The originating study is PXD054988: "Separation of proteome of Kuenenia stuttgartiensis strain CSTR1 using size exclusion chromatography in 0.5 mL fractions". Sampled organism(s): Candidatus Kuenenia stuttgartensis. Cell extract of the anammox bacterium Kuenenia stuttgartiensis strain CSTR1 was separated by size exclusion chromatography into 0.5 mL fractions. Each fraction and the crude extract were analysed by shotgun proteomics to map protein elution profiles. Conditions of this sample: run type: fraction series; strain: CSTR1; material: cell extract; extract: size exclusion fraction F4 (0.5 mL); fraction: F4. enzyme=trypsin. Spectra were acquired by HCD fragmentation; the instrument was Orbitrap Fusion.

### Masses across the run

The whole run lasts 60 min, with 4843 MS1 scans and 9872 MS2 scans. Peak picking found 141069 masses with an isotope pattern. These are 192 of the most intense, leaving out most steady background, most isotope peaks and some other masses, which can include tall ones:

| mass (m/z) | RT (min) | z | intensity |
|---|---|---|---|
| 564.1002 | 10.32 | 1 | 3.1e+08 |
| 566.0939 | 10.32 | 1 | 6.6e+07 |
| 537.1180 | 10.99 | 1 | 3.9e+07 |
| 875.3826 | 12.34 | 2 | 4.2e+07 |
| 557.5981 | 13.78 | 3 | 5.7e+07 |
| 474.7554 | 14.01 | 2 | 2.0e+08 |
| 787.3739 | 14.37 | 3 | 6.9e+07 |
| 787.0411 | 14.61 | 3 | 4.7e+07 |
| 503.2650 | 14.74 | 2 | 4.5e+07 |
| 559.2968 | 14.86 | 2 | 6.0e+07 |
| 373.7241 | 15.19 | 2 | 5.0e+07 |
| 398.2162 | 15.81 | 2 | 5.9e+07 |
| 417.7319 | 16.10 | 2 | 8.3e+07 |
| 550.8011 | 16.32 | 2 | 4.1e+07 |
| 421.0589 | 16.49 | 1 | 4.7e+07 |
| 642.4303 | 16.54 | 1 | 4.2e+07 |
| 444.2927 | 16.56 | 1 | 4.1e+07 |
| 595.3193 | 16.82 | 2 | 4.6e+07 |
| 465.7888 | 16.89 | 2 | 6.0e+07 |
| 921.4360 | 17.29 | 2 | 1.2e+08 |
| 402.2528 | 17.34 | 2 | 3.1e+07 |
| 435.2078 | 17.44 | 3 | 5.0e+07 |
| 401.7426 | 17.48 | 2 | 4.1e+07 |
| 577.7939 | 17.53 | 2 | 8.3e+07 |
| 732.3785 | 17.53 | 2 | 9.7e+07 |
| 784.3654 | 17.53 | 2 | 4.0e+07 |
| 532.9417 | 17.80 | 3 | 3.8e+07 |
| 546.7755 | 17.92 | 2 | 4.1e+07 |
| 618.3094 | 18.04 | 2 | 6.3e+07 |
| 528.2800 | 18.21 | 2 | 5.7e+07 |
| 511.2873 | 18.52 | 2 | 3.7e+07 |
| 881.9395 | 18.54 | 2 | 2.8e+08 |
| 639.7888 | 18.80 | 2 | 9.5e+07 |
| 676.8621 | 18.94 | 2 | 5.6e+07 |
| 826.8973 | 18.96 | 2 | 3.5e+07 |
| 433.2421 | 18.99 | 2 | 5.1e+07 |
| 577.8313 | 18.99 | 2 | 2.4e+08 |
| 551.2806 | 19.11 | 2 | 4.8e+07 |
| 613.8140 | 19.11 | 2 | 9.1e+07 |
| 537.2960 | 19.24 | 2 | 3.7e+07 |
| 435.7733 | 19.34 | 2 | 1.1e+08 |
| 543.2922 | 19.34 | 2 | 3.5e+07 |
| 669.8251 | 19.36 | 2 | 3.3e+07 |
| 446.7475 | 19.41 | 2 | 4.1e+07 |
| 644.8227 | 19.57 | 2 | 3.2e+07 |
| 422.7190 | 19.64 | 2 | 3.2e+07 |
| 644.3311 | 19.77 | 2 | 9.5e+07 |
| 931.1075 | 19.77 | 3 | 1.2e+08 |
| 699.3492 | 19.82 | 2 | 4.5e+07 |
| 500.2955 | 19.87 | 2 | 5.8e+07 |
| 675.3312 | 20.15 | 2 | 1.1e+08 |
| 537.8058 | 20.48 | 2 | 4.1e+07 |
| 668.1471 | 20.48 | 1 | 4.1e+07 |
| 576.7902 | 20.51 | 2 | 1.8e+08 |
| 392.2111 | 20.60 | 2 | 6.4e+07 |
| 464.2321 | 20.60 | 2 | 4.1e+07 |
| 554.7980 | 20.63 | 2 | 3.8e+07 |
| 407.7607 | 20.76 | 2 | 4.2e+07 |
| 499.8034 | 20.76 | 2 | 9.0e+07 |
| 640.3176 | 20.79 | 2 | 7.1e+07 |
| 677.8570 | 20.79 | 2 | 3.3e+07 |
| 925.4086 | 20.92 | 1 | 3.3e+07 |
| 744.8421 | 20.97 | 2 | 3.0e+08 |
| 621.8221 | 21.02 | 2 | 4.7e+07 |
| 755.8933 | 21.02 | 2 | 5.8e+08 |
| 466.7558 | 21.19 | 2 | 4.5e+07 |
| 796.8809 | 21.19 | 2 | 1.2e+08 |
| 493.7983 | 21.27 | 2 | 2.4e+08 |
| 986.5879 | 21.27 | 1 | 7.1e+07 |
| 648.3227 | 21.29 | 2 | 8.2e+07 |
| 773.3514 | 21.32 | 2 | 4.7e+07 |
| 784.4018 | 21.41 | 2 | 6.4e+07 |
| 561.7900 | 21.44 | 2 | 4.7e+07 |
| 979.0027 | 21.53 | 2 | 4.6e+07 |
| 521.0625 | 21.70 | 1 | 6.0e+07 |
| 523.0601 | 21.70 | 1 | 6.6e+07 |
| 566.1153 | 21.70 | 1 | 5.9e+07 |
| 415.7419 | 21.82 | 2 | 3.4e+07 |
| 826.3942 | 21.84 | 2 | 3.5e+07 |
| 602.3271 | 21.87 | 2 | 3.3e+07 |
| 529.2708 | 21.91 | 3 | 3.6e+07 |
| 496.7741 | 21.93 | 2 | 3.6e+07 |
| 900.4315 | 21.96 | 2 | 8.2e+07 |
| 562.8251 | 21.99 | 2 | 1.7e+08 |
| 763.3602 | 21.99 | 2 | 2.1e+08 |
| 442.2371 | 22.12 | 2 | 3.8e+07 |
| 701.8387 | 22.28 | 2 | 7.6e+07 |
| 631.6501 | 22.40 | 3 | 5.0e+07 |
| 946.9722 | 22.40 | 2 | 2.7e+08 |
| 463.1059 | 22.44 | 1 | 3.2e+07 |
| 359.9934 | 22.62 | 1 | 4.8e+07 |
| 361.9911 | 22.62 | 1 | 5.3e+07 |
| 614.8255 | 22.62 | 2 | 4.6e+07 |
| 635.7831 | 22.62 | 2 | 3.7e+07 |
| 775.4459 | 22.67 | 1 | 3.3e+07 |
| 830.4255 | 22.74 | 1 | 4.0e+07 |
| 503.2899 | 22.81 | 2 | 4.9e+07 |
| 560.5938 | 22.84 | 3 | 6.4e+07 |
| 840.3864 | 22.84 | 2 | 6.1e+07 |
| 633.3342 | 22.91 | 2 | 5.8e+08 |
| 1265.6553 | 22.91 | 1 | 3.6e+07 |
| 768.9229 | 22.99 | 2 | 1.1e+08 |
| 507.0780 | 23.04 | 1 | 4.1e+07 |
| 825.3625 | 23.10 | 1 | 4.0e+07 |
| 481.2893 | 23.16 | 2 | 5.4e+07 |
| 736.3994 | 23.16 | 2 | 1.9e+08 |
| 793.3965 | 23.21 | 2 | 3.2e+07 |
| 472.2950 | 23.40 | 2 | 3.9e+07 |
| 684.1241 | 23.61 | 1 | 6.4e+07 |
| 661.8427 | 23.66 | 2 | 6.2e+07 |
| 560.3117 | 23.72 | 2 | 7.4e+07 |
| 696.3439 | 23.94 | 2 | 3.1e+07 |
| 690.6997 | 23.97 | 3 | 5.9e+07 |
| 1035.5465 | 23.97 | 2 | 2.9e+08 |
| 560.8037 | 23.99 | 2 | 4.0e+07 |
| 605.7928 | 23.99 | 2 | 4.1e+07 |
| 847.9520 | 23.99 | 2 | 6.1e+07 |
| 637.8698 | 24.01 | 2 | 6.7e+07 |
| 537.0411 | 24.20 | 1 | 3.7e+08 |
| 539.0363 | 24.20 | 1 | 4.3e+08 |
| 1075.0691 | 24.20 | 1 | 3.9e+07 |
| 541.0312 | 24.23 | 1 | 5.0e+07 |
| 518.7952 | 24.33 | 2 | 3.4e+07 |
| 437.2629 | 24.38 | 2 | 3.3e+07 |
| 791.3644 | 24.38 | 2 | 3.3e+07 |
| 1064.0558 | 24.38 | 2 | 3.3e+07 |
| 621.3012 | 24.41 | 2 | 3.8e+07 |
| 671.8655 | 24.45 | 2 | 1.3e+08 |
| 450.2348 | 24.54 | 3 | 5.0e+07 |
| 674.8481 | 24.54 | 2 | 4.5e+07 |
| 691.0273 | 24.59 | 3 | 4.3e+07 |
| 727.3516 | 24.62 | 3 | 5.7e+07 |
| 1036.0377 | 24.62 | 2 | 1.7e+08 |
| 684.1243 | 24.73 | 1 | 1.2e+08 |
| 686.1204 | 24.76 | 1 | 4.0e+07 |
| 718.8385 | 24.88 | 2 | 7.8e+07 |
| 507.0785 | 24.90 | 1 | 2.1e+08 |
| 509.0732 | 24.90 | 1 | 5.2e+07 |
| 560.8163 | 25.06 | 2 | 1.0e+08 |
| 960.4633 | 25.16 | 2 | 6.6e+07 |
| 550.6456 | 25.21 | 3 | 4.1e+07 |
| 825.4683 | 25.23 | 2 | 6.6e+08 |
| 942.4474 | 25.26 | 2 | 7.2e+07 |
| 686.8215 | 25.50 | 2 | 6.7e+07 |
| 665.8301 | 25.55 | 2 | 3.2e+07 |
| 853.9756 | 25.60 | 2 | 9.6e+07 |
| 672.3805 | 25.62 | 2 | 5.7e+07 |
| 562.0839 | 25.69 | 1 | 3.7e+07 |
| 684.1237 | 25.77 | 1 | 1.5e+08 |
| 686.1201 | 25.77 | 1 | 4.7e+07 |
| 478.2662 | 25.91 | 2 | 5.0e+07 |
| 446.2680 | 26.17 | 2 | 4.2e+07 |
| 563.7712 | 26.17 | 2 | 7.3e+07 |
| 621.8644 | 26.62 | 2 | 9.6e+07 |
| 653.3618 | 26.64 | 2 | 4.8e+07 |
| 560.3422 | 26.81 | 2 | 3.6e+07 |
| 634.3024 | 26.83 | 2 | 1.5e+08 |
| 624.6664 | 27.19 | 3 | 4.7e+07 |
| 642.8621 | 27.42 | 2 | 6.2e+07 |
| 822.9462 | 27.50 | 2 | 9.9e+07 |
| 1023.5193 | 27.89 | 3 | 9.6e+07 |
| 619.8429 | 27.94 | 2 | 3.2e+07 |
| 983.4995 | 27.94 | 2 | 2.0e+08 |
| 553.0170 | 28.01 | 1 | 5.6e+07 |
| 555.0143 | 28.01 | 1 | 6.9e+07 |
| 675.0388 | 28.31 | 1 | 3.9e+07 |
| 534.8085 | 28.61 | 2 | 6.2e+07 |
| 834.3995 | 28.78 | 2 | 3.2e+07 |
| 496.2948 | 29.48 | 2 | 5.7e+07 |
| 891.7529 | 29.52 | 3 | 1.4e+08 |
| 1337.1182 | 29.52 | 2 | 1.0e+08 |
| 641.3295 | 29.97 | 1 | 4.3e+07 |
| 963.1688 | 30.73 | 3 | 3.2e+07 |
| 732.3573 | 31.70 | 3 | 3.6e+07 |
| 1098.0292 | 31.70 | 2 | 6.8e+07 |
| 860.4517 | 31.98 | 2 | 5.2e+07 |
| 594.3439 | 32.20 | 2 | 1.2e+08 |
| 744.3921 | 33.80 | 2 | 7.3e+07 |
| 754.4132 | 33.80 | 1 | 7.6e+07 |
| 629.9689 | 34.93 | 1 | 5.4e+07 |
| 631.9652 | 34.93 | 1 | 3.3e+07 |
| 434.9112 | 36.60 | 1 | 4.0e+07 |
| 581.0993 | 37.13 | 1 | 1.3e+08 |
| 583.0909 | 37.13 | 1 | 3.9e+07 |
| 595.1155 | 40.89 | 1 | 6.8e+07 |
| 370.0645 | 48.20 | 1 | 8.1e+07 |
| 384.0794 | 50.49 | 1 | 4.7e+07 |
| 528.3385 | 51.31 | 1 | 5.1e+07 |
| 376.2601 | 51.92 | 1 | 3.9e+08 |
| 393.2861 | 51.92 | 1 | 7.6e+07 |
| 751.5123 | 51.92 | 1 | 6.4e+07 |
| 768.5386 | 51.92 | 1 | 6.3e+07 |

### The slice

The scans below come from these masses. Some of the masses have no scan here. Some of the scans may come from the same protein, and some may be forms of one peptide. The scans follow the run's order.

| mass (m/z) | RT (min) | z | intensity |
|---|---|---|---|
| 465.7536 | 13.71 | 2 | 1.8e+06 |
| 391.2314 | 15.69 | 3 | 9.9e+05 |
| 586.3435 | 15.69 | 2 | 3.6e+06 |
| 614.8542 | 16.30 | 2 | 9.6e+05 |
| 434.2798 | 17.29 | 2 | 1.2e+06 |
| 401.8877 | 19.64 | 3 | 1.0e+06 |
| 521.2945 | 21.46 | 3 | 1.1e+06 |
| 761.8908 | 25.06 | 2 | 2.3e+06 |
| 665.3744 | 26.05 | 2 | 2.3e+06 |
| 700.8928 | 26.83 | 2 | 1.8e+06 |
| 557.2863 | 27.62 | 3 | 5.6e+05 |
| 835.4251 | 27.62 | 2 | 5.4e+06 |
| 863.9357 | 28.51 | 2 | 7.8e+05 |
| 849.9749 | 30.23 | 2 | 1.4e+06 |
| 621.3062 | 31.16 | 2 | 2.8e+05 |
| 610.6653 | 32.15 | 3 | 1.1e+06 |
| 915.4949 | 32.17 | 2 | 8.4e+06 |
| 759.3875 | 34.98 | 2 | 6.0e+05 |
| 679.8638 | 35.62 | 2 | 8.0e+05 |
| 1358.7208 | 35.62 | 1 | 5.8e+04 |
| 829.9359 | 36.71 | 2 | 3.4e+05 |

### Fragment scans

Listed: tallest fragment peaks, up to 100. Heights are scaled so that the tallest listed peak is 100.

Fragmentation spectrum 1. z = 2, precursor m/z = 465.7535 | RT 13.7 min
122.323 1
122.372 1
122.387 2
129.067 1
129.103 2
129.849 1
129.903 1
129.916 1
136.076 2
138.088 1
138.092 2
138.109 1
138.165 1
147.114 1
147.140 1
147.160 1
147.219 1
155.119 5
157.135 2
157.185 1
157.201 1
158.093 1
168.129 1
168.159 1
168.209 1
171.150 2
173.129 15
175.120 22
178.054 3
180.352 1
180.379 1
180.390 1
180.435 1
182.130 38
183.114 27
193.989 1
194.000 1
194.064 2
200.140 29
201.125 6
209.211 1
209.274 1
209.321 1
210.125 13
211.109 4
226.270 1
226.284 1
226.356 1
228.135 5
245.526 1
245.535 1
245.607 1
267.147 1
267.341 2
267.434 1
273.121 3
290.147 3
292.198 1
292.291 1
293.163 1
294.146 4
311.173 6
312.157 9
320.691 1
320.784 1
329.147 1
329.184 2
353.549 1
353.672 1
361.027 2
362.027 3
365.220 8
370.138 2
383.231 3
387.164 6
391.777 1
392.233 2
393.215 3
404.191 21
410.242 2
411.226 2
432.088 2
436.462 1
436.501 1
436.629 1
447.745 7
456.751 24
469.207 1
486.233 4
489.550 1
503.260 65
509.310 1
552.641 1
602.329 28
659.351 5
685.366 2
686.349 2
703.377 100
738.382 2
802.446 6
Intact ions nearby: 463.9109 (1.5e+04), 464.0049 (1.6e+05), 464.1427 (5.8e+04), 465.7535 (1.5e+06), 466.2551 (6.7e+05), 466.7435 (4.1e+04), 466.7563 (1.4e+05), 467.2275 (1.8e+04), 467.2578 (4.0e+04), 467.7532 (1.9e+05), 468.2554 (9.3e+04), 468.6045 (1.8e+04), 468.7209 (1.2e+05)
Peptide call: QVTVVNDR
Confidence: 99%
Other contenders: none close
Source protein: DNA-directed RNA polymerase subunit beta' (rpoC, Q1Q127, Kuenenia stuttgartiensis)
Peak annotations: y1-NH3 (158.093) | VT-CO internal (173.129) | y1 (175.120) | VT-H2O internal (183.114) | a2 (200.140) | VT internal (201.125) | b2-H2O (210.125) | b2-NH3 (211.109) | b2 (228.135) | y2-NH3 (273.121) | y2 (290.147) | b3-H2O (311.173) | b3-NH3 (312.157) | VND internal (329.147) | b3 (329.184) | y3-NH3 (387.164) | y7-NH3^2 (393.215) | y3 (404.191) | b4-H2O (410.242) | b4-NH3 (411.226) | prec-H2O^2 (456.751) | y4-NH3 (486.233) | y4 (503.260) | b5-H2O (509.310) | y5 (602.329) | y6-H2O (685.366) | y6-NH3 (686.349) | y6 (703.377) | b7-H2O (738.382) | y7 (802.446)

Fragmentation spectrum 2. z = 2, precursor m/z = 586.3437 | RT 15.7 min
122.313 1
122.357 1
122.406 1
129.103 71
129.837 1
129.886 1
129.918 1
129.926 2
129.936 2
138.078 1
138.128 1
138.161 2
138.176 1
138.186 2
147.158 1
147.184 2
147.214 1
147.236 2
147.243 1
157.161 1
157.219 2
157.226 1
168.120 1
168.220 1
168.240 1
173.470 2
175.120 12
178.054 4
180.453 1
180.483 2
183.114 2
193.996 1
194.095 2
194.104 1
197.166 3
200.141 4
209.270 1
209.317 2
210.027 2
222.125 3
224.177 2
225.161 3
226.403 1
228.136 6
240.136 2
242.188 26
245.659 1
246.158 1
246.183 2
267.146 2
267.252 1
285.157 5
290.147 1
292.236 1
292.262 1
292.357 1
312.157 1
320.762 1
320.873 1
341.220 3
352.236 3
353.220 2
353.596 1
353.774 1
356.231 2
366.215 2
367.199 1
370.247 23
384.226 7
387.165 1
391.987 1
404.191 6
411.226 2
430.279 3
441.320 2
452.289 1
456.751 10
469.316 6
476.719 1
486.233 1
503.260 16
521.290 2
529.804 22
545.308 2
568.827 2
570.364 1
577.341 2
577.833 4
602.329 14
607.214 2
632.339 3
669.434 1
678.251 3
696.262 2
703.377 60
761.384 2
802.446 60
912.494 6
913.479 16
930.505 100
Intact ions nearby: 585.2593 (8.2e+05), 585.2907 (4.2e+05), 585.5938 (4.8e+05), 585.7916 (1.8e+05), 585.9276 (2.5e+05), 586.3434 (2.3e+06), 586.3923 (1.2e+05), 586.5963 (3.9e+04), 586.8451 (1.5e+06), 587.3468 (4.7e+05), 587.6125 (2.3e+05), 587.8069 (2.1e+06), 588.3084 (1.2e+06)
Relative to scan 1, the neutral mass is about 241.18 Da heavier. The peaks in common include scan 1's y1, y2, y3, y4, y5, y6 and y7. Moved by the same mass: scan 1's b2 to 469.316 (b4 here), b3 to 570.364 (b5 here).
Peptide call: LKQVTVVNDR
Confidence: 99%
Other contenders: none close
Source protein: DNA-directed RNA polymerase subunit beta' (rpoC, Q1Q127, Kuenenia stuttgartiensis)
Peak annotations: y1 (175.120) | QV-CO internal (200.141) | b2-H2O (224.177) | b2-NH3 (225.161) | QV internal (228.136) | b2 (242.188) | y2 (290.147) | b3-H2O (352.236) | b3-NH3 (353.220) | KQV internal (356.231) | b3 (370.247) | y3-NH3 (387.165) | y3 (404.191) | a4 (441.320) | b4-NH3 (452.289) | y8-H2O^2 (456.751) | b4 (469.316) | y4-NH3 (486.233) | y4 (503.260) | y9-NH3^2 (521.290) | y9^2 (529.804) | b5 (570.364) | prec-H2O^2 (577.341) | prec-NH3^2 (577.833) | y5 (602.329) | b6 (669.434) | y6 (703.377) | y7 (802.446) | y8-H2O (912.494) | y8-NH3 (913.479) | y8 (930.505)
Likely interfering peptide: EDGGHEAPAEESDAIAR [z=3] - y2 (246.158) | y4 (430.279) | y5 (545.308) | y6 (632.339) | b7 (696.262) | y7 (761.384)

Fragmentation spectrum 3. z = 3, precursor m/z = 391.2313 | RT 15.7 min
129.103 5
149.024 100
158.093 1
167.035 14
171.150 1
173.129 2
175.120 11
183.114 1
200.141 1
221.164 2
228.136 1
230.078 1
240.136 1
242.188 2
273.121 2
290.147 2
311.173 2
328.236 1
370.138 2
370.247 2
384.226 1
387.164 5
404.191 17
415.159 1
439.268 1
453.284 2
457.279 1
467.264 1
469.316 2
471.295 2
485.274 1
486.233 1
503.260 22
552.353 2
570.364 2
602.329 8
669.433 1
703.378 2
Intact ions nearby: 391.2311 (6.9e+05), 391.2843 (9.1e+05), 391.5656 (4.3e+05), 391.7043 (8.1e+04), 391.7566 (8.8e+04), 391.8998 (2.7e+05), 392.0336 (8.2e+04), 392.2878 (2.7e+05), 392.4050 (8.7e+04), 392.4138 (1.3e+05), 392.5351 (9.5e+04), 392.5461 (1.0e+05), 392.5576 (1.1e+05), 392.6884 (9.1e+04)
The same neutral mass as scan 2, at another charge and at about the same time. The peaks in common include scan 2's b5, b6, y1, y2, y3, y4, y5 and y6.
Peptide call: LKQVTVVNDR
Confidence: 99%
Other contenders: none close
Source protein: DNA-directed RNA polymerase subunit beta' (rpoC, Q1Q127, Kuenenia stuttgartiensis)
Peak annotations: y1-NH3 (158.093) | y1 (175.120) | b2 (242.188) | y2-NH3 (273.121) | y2 (290.147) | b3 (370.247) | y3-NH3 (387.164) | y3 (404.191) | KQVT internal (457.279) | b4 (469.316) | y4-NH3 (486.233) | y4 (503.260) | b5-H2O (552.353) | b5 (570.364) | y5 (602.329) | b6 (669.433) | y6 (703.378)

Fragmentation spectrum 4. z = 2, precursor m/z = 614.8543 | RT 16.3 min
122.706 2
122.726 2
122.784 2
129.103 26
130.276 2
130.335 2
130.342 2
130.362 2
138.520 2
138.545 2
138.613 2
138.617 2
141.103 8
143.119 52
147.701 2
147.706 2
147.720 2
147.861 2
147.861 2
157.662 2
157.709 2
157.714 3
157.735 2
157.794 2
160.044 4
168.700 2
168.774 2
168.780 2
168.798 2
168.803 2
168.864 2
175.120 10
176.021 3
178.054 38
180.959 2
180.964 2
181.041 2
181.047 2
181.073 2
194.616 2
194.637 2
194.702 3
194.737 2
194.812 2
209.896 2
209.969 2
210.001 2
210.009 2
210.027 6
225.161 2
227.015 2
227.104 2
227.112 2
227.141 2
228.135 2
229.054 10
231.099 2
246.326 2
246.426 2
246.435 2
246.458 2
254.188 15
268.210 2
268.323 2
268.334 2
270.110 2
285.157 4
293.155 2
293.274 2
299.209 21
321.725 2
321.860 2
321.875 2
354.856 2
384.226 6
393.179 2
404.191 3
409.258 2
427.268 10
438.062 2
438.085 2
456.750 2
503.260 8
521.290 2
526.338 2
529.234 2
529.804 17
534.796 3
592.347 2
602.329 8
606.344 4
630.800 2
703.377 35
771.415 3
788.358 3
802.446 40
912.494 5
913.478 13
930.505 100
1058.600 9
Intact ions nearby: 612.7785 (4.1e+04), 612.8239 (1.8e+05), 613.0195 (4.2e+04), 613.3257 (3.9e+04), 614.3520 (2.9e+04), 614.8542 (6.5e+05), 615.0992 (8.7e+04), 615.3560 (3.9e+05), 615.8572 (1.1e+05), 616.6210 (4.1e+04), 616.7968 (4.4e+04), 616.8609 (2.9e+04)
Relative to scan 2, the neutral mass is about 57.02 Da heavier. Shared peaks include that scan's y1, y3, y4, y5, y6, y7, y8 and y9^2. Moved by the same mass: that scan's b2 to 299.209, b3 to 427.268, b4 to 526.338.
Peptide call: [+57.0215]-LKQVTVVNDR
Confidence: 85%
Other contenders: something unlisted [15%]
Source protein: DNA-directed RNA polymerase subunit beta' (rpoC, Q1Q127, Kuenenia stuttgartiensis)
Peak annotations: a1 (143.119) | y1 (175.120) | QV internal (228.135) | y5-NH3^2 (293.155) | b2 (299.209) | y3 (404.191) | b3-H2O (409.258) | b3 (427.268) | y8-H2O^2 (456.750) | y4 (503.260) | y9-NH3^2 (521.290) | b4 (526.338) | y9^2 (529.804) | y5 (602.329) | prec-NH3^2 (606.344) | y6 (703.377) | y7 (802.446) | y8-H2O (912.494) | y8-NH3 (913.478) | y8 (930.505) | y9 (1058.600)

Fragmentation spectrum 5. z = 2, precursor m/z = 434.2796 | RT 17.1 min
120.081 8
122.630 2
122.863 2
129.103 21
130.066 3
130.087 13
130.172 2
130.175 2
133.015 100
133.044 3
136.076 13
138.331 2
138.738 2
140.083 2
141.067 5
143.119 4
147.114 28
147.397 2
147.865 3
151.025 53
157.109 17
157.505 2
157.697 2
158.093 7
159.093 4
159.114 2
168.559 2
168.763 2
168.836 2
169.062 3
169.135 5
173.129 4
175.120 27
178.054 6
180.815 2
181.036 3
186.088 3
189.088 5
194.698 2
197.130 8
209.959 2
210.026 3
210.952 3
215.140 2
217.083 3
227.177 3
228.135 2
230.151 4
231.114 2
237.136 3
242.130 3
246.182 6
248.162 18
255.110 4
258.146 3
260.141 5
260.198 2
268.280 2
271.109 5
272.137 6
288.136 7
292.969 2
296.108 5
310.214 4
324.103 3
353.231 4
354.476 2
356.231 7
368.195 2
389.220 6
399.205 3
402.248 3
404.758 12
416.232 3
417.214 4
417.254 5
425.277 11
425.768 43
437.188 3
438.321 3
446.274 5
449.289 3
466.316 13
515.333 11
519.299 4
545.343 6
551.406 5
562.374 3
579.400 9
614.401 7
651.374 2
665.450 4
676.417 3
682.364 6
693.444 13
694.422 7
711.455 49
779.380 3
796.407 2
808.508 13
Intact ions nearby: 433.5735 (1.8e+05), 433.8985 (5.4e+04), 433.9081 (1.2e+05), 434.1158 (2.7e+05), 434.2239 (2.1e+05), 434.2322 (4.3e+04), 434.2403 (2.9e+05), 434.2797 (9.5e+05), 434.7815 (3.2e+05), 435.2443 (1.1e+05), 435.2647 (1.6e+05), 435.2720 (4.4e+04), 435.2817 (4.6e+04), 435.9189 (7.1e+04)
Peptide call: RPVLLNR
Confidence: 99%
Other contenders: none close
Source protein: DNA-directed RNA polymerase subunit beta' (rpoC, Q1Q127, Kuenenia stuttgartiensis)
Peak annotations: y1-H2O (157.109) | y1-NH3 (158.093) | y1 (175.120) | b2-NH3 (237.136) | y2-NH3 (272.137) | PVL internal (310.214) | b3 (353.231) | y6^2 (356.231) | y3 (402.248) | prec-H2O^2 (425.277) | prec-NH3^2 (425.768) | a4 (438.321) | b4-NH3 (449.289) | b4 (466.316) | y4 (515.333) | a5 (551.406) | b5-NH3 (562.374) | b5 (579.400) | y5 (614.401) | a6 (665.450) | b6-NH3 (676.417) | b6 (693.444) | y6-NH3 (694.422) | y6 (711.455)

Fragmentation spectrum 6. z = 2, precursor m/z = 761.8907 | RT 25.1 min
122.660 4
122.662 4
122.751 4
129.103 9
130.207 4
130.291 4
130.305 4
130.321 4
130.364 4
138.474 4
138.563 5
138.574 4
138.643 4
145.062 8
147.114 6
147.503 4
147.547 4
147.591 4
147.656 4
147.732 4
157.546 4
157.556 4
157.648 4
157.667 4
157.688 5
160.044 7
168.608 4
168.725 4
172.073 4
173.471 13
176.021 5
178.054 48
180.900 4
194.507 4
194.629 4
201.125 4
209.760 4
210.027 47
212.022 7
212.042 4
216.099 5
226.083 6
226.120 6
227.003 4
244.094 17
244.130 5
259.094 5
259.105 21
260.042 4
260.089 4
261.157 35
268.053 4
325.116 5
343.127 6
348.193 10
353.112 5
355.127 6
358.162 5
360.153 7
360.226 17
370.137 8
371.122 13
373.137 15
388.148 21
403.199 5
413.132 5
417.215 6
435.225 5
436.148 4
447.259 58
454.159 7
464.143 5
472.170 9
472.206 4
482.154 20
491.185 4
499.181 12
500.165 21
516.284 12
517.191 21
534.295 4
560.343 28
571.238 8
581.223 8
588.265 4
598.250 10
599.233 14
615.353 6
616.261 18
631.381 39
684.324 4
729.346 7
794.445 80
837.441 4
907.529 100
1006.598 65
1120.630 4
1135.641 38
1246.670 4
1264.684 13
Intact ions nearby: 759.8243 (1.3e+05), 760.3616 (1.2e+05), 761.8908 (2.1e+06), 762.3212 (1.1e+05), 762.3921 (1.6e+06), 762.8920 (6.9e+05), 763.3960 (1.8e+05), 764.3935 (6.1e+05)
Peptide call: SGNEEVIYALSVNK
Confidence: 99%
Other contenders: none close
Source protein: DNA-directed RNA polymerase subunit beta' (rpoC, Q1Q127, Kuenenia stuttgartiensis)
Peak annotations: y1-H2O (129.103) | b2 (145.062) | y1 (147.114) | GN internal (172.073) | LS internal (201.125) | NE-CO internal (216.099) | NE-H2O internal (226.083) | NE internal (244.094) | y2-NH3 (244.130) | EE internal (259.094) | b3 (259.105) | y2 (261.157) | IYA internal (348.193) | NEE-H2O internal (355.127) | EEV internal (358.162) | a4 (360.153) | y3 (360.226) | b4-H2O (370.137) | b4-NH3 (371.122) | NEE internal (373.137) | b4 (388.148) | YALS internal (435.225) | y4 (447.259) | NEEV internal (472.206) | b5-H2O (499.181) | b5-NH3 (500.165) | b5 (517.191) | y5 (560.343) | a6 (588.265) | b6-H2O (598.250) | b6-NH3 (599.233) | b6 (616.261) | y6 (631.381) | b7 (729.346) | y7 (794.445) | y8 (907.529) | y9 (1006.598) | y10 (1135.641) | y11-H2O (1246.670) | y11 (1264.684)

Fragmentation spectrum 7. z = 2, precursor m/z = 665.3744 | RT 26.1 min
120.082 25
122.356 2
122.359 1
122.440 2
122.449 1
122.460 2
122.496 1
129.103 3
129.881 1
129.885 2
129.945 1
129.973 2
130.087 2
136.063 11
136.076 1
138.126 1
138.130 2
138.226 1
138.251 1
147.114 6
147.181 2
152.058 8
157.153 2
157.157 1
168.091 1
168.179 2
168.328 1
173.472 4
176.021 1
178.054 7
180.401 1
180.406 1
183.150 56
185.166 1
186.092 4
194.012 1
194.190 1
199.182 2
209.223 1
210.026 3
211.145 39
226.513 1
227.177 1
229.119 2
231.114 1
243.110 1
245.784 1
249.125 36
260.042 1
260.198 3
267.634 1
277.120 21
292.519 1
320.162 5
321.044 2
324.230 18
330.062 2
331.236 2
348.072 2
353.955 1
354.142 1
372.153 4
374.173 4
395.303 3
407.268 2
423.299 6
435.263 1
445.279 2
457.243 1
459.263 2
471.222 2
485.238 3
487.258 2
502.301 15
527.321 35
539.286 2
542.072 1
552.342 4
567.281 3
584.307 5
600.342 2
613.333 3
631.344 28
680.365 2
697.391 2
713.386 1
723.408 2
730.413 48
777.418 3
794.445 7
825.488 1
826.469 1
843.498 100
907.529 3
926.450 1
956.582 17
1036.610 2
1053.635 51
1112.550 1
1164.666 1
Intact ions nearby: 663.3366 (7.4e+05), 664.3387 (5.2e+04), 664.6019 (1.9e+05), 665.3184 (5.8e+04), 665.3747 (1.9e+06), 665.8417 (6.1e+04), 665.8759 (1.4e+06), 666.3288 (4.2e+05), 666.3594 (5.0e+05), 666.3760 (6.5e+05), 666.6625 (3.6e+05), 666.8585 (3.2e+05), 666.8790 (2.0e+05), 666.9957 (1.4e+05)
Peptide call: FEPILVEGNAIK
Confidence: 99%
Other contenders: none close
Source protein: DNA-directed RNA polymerase subunit beta' (rpoC, Q1Q127, Kuenenia stuttgartiensis)
Peak annotations: imm F (120.082) | y1-H2O (129.103) | y1-NH3 (130.087) | y1 (147.114) | PI-CO internal (183.150) | IL-CO internal (199.182) | PI internal (211.145) | IL internal (227.177) | VE internal (229.119) | GNA internal (243.110) | a2 (249.125) | y2 (260.198) | b2 (277.120) | PIL internal (324.230) | y3 (331.236) | EGNA internal (372.153) | b3 (374.173) | PILV internal (423.299) | y4 (445.279) | a4 (459.263) | b4 (487.258) | y5 (502.301) | y10^2 (527.321) | PILVE internal (552.342) | b5 (600.342) | y6-H2O (613.333) | y6 (631.344) | y7-NH3 (713.386) | y7 (730.413) | y8-H2O (825.488) | y8-NH3 (826.469) | y8 (843.498) | y9 (956.582) | y10-NH3 (1036.610) | y10 (1053.635) | y11-H2O (1164.666)

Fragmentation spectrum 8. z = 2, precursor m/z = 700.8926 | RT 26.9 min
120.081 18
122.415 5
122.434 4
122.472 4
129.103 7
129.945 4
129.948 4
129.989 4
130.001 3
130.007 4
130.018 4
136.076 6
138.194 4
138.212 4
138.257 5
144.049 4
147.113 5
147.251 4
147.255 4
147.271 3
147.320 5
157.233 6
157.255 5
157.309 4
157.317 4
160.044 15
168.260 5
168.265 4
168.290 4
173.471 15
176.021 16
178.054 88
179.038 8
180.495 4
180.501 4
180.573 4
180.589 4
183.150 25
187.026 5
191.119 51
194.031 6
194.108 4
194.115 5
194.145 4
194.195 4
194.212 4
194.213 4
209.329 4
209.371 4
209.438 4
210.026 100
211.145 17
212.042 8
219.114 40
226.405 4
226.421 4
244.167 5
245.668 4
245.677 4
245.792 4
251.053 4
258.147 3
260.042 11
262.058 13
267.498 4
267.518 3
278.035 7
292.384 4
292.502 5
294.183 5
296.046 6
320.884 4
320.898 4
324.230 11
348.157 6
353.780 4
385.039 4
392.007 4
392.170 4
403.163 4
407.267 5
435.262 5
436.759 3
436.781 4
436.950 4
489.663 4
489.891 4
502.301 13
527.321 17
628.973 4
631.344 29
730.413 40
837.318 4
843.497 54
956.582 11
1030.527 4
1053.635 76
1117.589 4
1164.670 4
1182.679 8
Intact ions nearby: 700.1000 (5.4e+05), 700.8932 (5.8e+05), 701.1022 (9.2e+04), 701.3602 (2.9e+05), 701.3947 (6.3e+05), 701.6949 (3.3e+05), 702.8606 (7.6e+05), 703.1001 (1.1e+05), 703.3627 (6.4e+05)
Compared with scan 7, this peptide measures about 71.04 Da heavier. Shared peaks include scan 7's y1, y5, y6, y7, y8, y9, y10 and y10^2. Shifted by that mass: that scan's b2 to 348.157 (b3 here).
Peptide call: AFEPILVEGNAIK
Confidence: 99%
Other contenders: none close
Source protein: DNA-directed RNA polymerase subunit beta' (rpoC, Q1Q127, Kuenenia stuttgartiensis)
Peak annotations: imm F (120.081) | y1-H2O (129.103) | y1 (147.113) | a2 (191.119) | b2 (219.114) | PIL internal (324.230) | b3 (348.157) | y5 (502.301) | y10^2 (527.321) | y6 (631.344) | y7 (730.413) | y8 (843.497) | y9 (956.582) | y10 (1053.635) | y11-H2O (1164.670) | y11 (1182.679)

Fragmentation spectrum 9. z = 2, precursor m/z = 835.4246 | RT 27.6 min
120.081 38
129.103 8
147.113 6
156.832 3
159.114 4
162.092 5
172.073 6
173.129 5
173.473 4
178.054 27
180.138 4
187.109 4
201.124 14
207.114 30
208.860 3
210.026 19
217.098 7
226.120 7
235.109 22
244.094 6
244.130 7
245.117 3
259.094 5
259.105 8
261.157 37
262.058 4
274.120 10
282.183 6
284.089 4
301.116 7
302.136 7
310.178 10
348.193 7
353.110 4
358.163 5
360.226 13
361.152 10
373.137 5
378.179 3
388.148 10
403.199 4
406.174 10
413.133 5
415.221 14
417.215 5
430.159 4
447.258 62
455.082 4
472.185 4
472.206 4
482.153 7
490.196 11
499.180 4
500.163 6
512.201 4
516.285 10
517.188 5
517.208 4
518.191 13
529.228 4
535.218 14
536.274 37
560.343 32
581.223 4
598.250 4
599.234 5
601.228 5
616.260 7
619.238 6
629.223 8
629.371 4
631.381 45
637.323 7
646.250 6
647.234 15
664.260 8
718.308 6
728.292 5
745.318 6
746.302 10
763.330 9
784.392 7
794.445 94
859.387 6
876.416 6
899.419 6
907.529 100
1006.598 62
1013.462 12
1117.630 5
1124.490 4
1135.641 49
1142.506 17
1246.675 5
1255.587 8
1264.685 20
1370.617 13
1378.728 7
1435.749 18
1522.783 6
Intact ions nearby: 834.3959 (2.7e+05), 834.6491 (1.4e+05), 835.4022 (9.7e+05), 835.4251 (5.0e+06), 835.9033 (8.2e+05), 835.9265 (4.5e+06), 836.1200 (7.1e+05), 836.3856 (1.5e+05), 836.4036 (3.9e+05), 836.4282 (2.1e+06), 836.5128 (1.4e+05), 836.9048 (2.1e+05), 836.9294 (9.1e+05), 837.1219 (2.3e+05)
Relative to scan 6, the neutral mass is about 147.07 Da heavier. Recurring here: that scan's y4, y5, y6, y7, y8, y9, y10 and y11. Shifted by that mass: scan 6's b3 to 406.174 (b4 here), b4 to 535.218 (b5 here), b5 to 664.260 (b6 here), b6 to 763.330 (b7 here), b7 to 876.416 (b8 here).
Peptide call: FSGNEEVIYALSVNK
Confidence: 99%
Other contenders: none close
Source protein: DNA-directed RNA polymerase subunit beta' (rpoC, Q1Q127, Kuenenia stuttgartiensis)
Peak annotations: imm F (120.081) | y1-H2O (129.103) | y1 (147.113) | SV-CO internal (159.114) | GN internal (172.073) | SV internal (187.109) | a2 (207.114) | b2-H2O (217.098) | b2 (235.109) | NE internal (244.094) | y2-NH3 (244.130) | EE internal (259.094) | SGN internal (259.105) | y2 (261.157) | b3-H2O (274.120) | GNE internal (301.116) | IYA internal (348.193) | EEV internal (358.163) | y3 (360.226) | NEE internal (373.137) | a4 (378.179) | SGNE internal (388.148) | b4 (406.174) | GNEE internal (430.159) | y4 (447.258) | NEEV internal (472.206) | b5-H2O (517.208) | b5-NH3 (518.191) | b5 (535.218) | y5 (560.343) | y6 (631.381) | b6-H2O (646.250) | b6-NH3 (647.234) | b6 (664.260) | b7-H2O (745.318) | b7-NH3 (746.302) | b7 (763.330) | y7 (794.445) | b8-NH3 (859.387) | b8 (876.416) | y8 (907.529) | y9 (1006.598) | y10-H2O (1117.630) | y10 (1135.641) | y11-H2O (1246.675) | y11 (1264.685) | y12 (1378.728) | y13 (1435.749) | y14 (1522.783)
Likely interfering peptide: LSVDIENDFTPEYK [z=2] - b2 (201.124) | y2 (310.178) | b4 (415.221) | y4 (536.274) | y5 (637.323) | y6 (784.392) | y7 (899.419) | y8 (1013.462) | y9 (1142.506) | y10 (1255.587) | y11 (1370.617)

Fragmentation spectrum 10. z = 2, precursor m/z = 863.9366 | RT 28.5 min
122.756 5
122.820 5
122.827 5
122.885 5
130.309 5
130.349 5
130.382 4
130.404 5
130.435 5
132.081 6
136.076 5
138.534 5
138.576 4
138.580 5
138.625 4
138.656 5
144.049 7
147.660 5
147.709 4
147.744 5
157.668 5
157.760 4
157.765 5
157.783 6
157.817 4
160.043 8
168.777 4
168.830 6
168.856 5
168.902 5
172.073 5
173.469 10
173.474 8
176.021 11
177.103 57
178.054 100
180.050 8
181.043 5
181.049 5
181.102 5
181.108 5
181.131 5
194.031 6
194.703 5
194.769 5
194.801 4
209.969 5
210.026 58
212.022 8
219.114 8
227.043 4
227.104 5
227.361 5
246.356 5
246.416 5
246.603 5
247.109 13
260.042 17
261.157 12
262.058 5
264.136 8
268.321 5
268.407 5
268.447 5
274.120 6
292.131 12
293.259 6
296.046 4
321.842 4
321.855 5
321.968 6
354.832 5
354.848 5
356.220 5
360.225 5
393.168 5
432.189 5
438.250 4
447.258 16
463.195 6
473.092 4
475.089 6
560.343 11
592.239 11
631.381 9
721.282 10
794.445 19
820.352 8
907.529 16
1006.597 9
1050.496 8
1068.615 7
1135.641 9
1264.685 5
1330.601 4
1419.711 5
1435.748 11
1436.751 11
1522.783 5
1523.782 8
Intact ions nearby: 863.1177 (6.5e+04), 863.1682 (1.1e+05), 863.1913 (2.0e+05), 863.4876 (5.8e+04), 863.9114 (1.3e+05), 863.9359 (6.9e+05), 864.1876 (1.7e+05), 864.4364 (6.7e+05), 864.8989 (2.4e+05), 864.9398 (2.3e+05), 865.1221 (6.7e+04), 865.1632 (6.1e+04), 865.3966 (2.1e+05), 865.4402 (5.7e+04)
Relative to scan 9, this peptide measures about 57.02 Da heavier. Recurring here: scan 9's y6, y7, y8, y9, y10, y11, y13 and y14. Moved by the same mass: scan 9's b2 to 292.131, b4 to 463.195, b5 to 592.239, b6 to 721.282, b7 to 820.352.
Peptide call: [+57.0215]-FSGNEEVIYALSVNK
Confidence: 90%
Other contenders: none close
Source protein: DNA-directed RNA polymerase subunit beta' (rpoC, Q1Q127, Kuenenia stuttgartiensis)
Peak annotations: imm Y (136.076) | a1 (177.103) | y2 (261.157) | a2 (264.136) | b2-H2O (274.120) | b2 (292.131) | y3 (360.225) | y4 (447.258) | b4 (463.195) | y5 (560.343) | b5 (592.239) | y6 (631.381) | b6 (721.282) | y7 (794.445) | b7 (820.352) | y8 (907.529) | y9 (1006.597) | y10 (1135.641) | y11 (1264.685) | y13 (1435.748) | y13+i (1436.751) | y14 (1522.783) | y14+i (1523.782)

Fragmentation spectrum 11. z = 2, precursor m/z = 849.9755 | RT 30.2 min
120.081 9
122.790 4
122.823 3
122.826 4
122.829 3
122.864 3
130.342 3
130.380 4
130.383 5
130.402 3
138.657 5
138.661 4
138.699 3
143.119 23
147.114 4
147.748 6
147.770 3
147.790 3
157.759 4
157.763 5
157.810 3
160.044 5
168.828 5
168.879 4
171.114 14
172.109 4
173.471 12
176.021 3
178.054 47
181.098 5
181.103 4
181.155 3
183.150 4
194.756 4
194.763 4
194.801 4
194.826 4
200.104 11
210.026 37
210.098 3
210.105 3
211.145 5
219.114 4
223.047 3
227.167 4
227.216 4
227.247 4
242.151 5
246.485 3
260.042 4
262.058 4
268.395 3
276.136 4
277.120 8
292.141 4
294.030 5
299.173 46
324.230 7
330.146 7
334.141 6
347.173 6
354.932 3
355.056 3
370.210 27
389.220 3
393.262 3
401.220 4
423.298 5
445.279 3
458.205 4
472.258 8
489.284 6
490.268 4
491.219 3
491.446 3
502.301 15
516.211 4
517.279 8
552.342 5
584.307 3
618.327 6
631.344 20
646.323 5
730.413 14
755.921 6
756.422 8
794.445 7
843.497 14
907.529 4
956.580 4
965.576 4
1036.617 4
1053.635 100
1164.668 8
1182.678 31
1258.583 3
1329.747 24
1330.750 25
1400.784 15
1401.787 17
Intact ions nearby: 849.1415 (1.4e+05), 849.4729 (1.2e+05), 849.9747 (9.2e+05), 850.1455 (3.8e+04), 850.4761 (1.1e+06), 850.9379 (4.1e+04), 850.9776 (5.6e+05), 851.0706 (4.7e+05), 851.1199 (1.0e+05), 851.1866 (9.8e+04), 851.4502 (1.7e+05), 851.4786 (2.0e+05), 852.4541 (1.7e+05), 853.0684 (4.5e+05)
Compared with scan 8, this peptide measures about 298.17 Da heavier. Recurring here: scan 8's y1, y5, y6, y7, y8, y9, y10 and y11. Moved by the same mass: that scan's b2 to 517.279 (b5 here), b3 to 646.323 (b6 here).
Peptide call: GIQAFEPILVEGNAIK
Confidence: 99%
Other contenders: none close
Source protein: DNA-directed RNA polymerase subunit beta' (rpoC, Q1Q127, Kuenenia stuttgartiensis)
Peak annotations: imm F (120.081) | a2 (143.119) | y1 (147.114) | b2 (171.114) | QA-CO internal (172.109) | PI-CO internal (183.150) | QA internal (200.104) | PI internal (211.145) | AF internal (219.114) | IQ internal (242.151) | FE internal (277.120) | b3 (299.173) | PIL internal (324.230) | QAF internal (347.173) | b4 (370.210) | PILV internal (423.298) | y4 (445.279) | a5 (489.284) | y5 (502.301) | b5 (517.279) | PILVE internal (552.342) | a6 (618.327) | y6 (631.344) | b6 (646.323) | y7 (730.413) | y14-H2O^2 (755.921) | y14-H2O^2+i (756.422) | y8 (843.497) | y9 (956.580) | y10-NH3 (1036.617) | y10 (1053.635) | y11-H2O (1164.668) | y11 (1182.678) | y12 (1329.747) | y12+i (1330.750) | y13 (1400.784) | y13+i (1401.787)

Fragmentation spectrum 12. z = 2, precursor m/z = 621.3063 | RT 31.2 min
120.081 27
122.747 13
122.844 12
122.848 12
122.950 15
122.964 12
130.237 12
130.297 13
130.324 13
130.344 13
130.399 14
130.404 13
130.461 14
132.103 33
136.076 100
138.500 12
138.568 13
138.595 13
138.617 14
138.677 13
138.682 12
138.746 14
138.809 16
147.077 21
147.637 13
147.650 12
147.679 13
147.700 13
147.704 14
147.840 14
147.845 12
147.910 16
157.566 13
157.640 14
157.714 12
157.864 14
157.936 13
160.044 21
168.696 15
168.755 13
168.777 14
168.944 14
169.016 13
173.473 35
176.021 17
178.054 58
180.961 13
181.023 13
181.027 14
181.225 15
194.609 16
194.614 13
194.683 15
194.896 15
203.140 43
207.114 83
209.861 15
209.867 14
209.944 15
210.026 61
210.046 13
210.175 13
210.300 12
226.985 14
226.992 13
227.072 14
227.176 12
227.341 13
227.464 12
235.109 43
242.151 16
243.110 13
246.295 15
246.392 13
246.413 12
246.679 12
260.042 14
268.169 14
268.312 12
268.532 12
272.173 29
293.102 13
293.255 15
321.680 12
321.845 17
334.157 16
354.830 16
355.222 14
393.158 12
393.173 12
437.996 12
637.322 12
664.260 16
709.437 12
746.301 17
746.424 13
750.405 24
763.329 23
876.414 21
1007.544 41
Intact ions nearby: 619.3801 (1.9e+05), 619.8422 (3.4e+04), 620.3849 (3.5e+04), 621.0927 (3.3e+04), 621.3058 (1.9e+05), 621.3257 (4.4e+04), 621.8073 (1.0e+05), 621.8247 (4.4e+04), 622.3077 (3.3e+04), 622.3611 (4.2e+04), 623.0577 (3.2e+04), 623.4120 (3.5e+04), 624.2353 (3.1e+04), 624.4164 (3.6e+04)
Compared with scan 9, this peptide measures about 428.24 Da lighter. The peaks in common include scan 9's b2, b6, b7 and b8. Shifted by that mass: that scan's y5 to 132.103 (y1 here), y6 to 203.140 (y2 here).
Peptide call: FSGNEEVIYAL
Confidence: 80%
Other contenders: something unlisted [20%]
Source protein: DNA-directed RNA polymerase subunit beta' (rpoC, Q1Q127, Kuenenia stuttgartiensis), if the peptide is right
Peak annotations: imm F (120.081) | y1 (132.103) | imm Y (136.076) | y2 (203.140) | a2 (207.114) | b2 (235.109) | b6 (664.260) | b7-NH3 (746.301) | b7 (763.329) | b8 (876.414)

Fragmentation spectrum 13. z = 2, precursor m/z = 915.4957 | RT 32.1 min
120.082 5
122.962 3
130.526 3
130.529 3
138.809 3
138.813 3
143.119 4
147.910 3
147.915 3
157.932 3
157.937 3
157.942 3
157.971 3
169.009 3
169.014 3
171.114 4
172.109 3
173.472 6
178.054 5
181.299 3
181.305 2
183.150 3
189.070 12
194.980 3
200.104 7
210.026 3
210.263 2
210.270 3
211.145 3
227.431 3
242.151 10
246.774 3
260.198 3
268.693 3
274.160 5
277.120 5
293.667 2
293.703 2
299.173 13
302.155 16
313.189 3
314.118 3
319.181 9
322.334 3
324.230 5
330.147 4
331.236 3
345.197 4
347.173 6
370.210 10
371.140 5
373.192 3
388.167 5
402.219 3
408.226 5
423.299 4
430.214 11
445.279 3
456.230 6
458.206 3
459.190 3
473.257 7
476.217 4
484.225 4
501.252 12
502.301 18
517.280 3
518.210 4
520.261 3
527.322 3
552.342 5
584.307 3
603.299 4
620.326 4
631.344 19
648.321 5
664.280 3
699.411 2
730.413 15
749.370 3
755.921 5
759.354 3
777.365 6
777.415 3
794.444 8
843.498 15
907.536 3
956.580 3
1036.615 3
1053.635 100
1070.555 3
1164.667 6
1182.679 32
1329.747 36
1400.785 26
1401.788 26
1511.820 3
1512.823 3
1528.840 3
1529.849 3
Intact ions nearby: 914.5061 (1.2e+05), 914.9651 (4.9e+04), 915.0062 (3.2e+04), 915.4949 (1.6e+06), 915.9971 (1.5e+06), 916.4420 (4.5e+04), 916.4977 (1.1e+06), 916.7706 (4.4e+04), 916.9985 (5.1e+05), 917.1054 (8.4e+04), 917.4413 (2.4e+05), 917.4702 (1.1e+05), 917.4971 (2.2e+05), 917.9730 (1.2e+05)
Against scan 11, this peptide measures about 131.04 Da heavier. Shared peaks include that scan's y6, y7, y8, y9, y10, y11, y12 and y13. Shifted by that mass: that scan's b2 to 302.155 (b3 here), b3 to 430.214 (b4 here), b4 to 501.252 (b5 here), b5 to 648.321 (b6 here), b6 to 777.365 (b7 here).
Peptide call: MGIQAFEPILVEGNAIK
Confidence: 99%
Other contenders: none close
Source protein: DNA-directed RNA polymerase subunit beta' (rpoC, Q1Q127, Kuenenia stuttgartiensis)
Peak annotations: imm F (120.082) | GI-CO internal (143.119) | GI internal (171.114) | QA-CO internal (172.109) | PI-CO internal (183.150) | b2 (189.070) | QA internal (200.104) | PI internal (211.145) | IQ internal (242.151) | y2 (260.198) | a3 (274.160) | FE internal (277.120) | GIQ internal (299.173) | b3 (302.155) | IQA internal (313.189) | PIL internal (324.230) | y3 (331.236) | QAF internal (347.173) | GIQA internal (370.210) | a4 (402.219) | PILV internal (423.299) | b4 (430.214) | y4 (445.279) | a5 (473.257) | QAFE internal (476.217) | b5-NH3 (484.225) | b5 (501.252) | y5 (502.301) | y10^2 (527.322) | PILVE internal (552.342) | a6 (620.326) | y6 (631.344) | b6 (648.321) | y7 (730.413) | a7 (749.370) | y14-H2O^2 (755.921) | b7-H2O (759.354) | b7 (777.365) | y8 (843.498) | y9 (956.580) | y10-NH3 (1036.615) | y10 (1053.635) | y11-H2O (1164.667) | y11 (1182.679) | y12 (1329.747) | y13 (1400.785) | y13+i (1401.788) | y14-NH3 (1511.820) | y14-NH3+i (1512.823) | y14 (1528.840) | y14+i (1529.849)

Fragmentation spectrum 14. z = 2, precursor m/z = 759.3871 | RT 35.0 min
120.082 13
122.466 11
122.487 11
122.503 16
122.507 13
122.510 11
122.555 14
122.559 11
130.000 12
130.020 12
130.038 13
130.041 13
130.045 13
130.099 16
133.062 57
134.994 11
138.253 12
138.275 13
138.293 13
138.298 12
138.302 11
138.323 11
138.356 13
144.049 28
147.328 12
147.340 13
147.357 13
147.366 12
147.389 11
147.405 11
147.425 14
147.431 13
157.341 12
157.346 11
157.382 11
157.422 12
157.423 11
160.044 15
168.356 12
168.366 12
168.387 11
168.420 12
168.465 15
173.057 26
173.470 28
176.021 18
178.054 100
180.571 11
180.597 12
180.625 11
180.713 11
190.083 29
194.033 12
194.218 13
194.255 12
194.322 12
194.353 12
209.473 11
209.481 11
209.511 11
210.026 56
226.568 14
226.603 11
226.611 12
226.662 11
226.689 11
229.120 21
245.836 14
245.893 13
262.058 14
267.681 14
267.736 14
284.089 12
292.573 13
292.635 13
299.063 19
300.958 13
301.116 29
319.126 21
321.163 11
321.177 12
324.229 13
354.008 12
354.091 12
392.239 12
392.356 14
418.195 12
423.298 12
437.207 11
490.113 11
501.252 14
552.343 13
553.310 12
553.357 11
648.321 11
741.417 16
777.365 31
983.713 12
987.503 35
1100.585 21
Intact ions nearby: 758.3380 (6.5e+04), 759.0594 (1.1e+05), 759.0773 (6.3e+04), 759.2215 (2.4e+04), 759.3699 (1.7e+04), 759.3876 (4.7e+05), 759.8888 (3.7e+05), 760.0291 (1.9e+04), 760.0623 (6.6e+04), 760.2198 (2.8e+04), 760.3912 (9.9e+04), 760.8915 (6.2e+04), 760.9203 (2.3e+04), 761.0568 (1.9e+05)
Against scan 13, the neutral mass is about 312.22 Da lighter. Recurring here: that scan's b5, b6 and b7. Moved by the same mass: that scan's y4 to 133.062 (y1 here), y5 to 190.083 (y2 here), y6 to 319.126 (y3 here), y7 to 418.195 (y4 here), y10 to 741.417 (y7 here).
Peptide call: MGIQAFEPILVEGN
Confidence: 99%
Other contenders: none close
Source protein: DNA-directed RNA polymerase subunit beta' (rpoC, Q1Q127, Kuenenia stuttgartiensis)
Peak annotations: imm F (120.082) | y1 (133.062) | y2-NH3 (173.057) | y2 (190.083) | y3-H2O (301.116) | y3 (319.126) | PIL internal (324.229) | y4 (418.195) | PILV internal (423.298) | b5 (501.252) | PILVE internal (552.343) | b6 (648.321) | y7 (741.417) | b7 (777.365) | b9 (987.503) | b10 (1100.585)

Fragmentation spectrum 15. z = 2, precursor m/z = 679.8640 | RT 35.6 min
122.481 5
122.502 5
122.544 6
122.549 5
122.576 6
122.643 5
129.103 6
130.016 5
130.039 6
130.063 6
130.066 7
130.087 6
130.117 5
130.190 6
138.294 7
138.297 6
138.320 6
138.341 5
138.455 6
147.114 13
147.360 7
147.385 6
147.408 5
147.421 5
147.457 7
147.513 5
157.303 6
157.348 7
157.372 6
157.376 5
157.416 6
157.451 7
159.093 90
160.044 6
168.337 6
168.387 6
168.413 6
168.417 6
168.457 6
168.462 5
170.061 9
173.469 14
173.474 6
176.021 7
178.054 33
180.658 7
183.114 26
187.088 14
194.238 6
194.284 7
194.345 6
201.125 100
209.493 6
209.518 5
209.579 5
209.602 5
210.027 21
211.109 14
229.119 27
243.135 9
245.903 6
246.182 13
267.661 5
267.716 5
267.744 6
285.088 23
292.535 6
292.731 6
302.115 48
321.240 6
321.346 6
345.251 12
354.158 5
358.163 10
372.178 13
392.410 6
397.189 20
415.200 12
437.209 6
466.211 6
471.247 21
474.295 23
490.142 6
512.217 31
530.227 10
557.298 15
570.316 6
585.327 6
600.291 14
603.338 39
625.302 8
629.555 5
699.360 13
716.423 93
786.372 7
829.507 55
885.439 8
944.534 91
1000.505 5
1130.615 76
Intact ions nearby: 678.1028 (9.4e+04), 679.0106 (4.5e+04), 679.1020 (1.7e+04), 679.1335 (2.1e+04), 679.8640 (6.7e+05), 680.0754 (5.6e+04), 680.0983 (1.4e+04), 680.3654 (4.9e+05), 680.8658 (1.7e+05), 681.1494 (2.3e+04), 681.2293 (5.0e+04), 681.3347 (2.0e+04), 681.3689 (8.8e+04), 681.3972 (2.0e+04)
Peptide call: EVWDILEEVVK
Confidence: 99%
Other contenders: none close
Source protein: DNA-directed RNA polymerase subunit beta' (rpoC, Q1Q127, Kuenenia stuttgartiensis)
Peak annotations: y1-H2O (129.103) | y1-NH3 (130.087) | y1 (147.114) | imm W (159.093) | a2 (201.125) | b2-H2O (211.109) | b2 (229.119) | LE internal (243.135) | y2 (246.182) | WD internal (302.115) | y3 (345.251) | EEV internal (358.163) | LEE internal (372.178) | b3-H2O (397.189) | b3 (415.200) | DILE internal (471.247) | y4 (474.295) | b4-H2O (512.217) | b4 (530.227) | y9-NH3^2 (557.298) | y5-H2O (585.327) | y5 (603.338) | b5-H2O (625.302) | y6 (716.423) | y7 (829.507) | b7 (885.439) | y8 (944.534) | y9 (1130.615)

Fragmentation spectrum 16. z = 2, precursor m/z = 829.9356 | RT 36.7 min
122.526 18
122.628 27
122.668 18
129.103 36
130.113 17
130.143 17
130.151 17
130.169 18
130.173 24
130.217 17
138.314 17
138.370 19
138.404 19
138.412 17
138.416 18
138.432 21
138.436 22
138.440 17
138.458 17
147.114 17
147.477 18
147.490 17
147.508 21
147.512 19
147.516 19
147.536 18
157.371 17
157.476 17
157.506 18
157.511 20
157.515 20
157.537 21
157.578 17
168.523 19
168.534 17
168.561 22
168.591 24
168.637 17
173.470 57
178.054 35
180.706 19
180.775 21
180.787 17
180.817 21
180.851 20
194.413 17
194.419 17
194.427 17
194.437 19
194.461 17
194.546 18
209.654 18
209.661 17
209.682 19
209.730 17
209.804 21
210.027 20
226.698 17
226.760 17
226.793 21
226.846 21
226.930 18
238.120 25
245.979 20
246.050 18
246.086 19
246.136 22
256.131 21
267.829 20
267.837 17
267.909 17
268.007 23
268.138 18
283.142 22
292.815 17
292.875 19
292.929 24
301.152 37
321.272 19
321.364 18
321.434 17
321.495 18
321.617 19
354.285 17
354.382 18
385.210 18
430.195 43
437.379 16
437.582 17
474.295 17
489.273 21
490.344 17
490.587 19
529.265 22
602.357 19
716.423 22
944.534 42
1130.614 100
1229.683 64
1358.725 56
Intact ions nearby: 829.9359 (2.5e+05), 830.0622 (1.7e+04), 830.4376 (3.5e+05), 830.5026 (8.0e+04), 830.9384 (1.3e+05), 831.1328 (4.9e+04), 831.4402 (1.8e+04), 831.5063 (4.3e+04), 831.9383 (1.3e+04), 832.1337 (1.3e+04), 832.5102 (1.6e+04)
Compared with scan 15, this peptide measures about 300.14 Da heavier. The peaks in common include that scan's y1, y4, y6, y8 and y9. Moved by the same mass: that scan's b2 to 529.265 (b4 here).
Peptide call: [+57.0215]-DKEVWDILEEVVK
Confidence: 75%
Other contenders: something unlisted [25%]
Source protein: DNA-directed RNA polymerase subunit beta' (rpoC, Q1Q127, Kuenenia stuttgartiensis), if the peptide is right
Peak annotations: y1-H2O (129.103) | y1 (147.114) | b2-H2O (283.142) | b2 (301.152) | b3 (430.195) | y4 (474.295) | b4 (529.265) | y6 (716.423) | y8 (944.534) | y9 (1130.614) | y10 (1229.683) | y11 (1358.725)

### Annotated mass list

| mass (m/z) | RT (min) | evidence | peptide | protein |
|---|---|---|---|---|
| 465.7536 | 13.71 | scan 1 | QVTVVNDR | rpoC |
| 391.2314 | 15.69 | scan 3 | LKQVTVVNDR | rpoC |
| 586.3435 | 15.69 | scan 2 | LKQVTVVNDR | rpoC |
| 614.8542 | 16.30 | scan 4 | [+57.0215]-LKQVTVVNDR | rpoC |
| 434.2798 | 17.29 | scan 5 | RPVLLNR | rpoC |
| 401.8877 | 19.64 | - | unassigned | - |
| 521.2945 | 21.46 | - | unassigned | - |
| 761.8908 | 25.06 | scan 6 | SGNEEVIYALSVNK | rpoC |
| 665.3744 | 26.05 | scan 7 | FEPILVEGNAIK | rpoC |
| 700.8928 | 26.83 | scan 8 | AFEPILVEGNAIK | rpoC |
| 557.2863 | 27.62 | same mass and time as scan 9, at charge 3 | FSGNEEVIYALSVNK | rpoC |
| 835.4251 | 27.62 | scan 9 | FSGNEEVIYALSVNK | rpoC |
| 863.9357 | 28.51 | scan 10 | [+57.0215]-FSGNEEVIYALSVNK | rpoC |
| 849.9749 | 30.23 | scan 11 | GIQAFEPILVEGNAIK | rpoC |
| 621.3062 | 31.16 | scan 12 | FSGNEEVIYAL (uncertain) | rpoC, if the peptide is right |
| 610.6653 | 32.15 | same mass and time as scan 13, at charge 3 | MGIQAFEPILVEGNAIK | rpoC |
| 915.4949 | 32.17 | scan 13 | MGIQAFEPILVEGNAIK | rpoC |
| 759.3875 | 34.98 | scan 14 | MGIQAFEPILVEGN | rpoC |
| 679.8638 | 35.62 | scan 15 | EVWDILEEVVK | rpoC |
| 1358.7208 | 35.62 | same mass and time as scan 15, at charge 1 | EVWDILEEVVK | rpoC |
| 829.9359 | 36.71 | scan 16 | [+57.0215]-DKEVWDILEEVVK (uncertain) | rpoC, if the peptide is right |

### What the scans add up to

- Scans 1, 2, 3, 4, 5, 6, 7, 8, 9, 10, 11, 13, 14 and 15: 11 peptides of DNA-directed RNA polymerase subunit beta' (rpoC, Q1Q127, Kuenenia stuttgartiensis). These scans cover residues 403-413, 415-421, 428-444, 524-538 and 549-558 of its 1369 residues. Scans 12 and 16 may belong here too.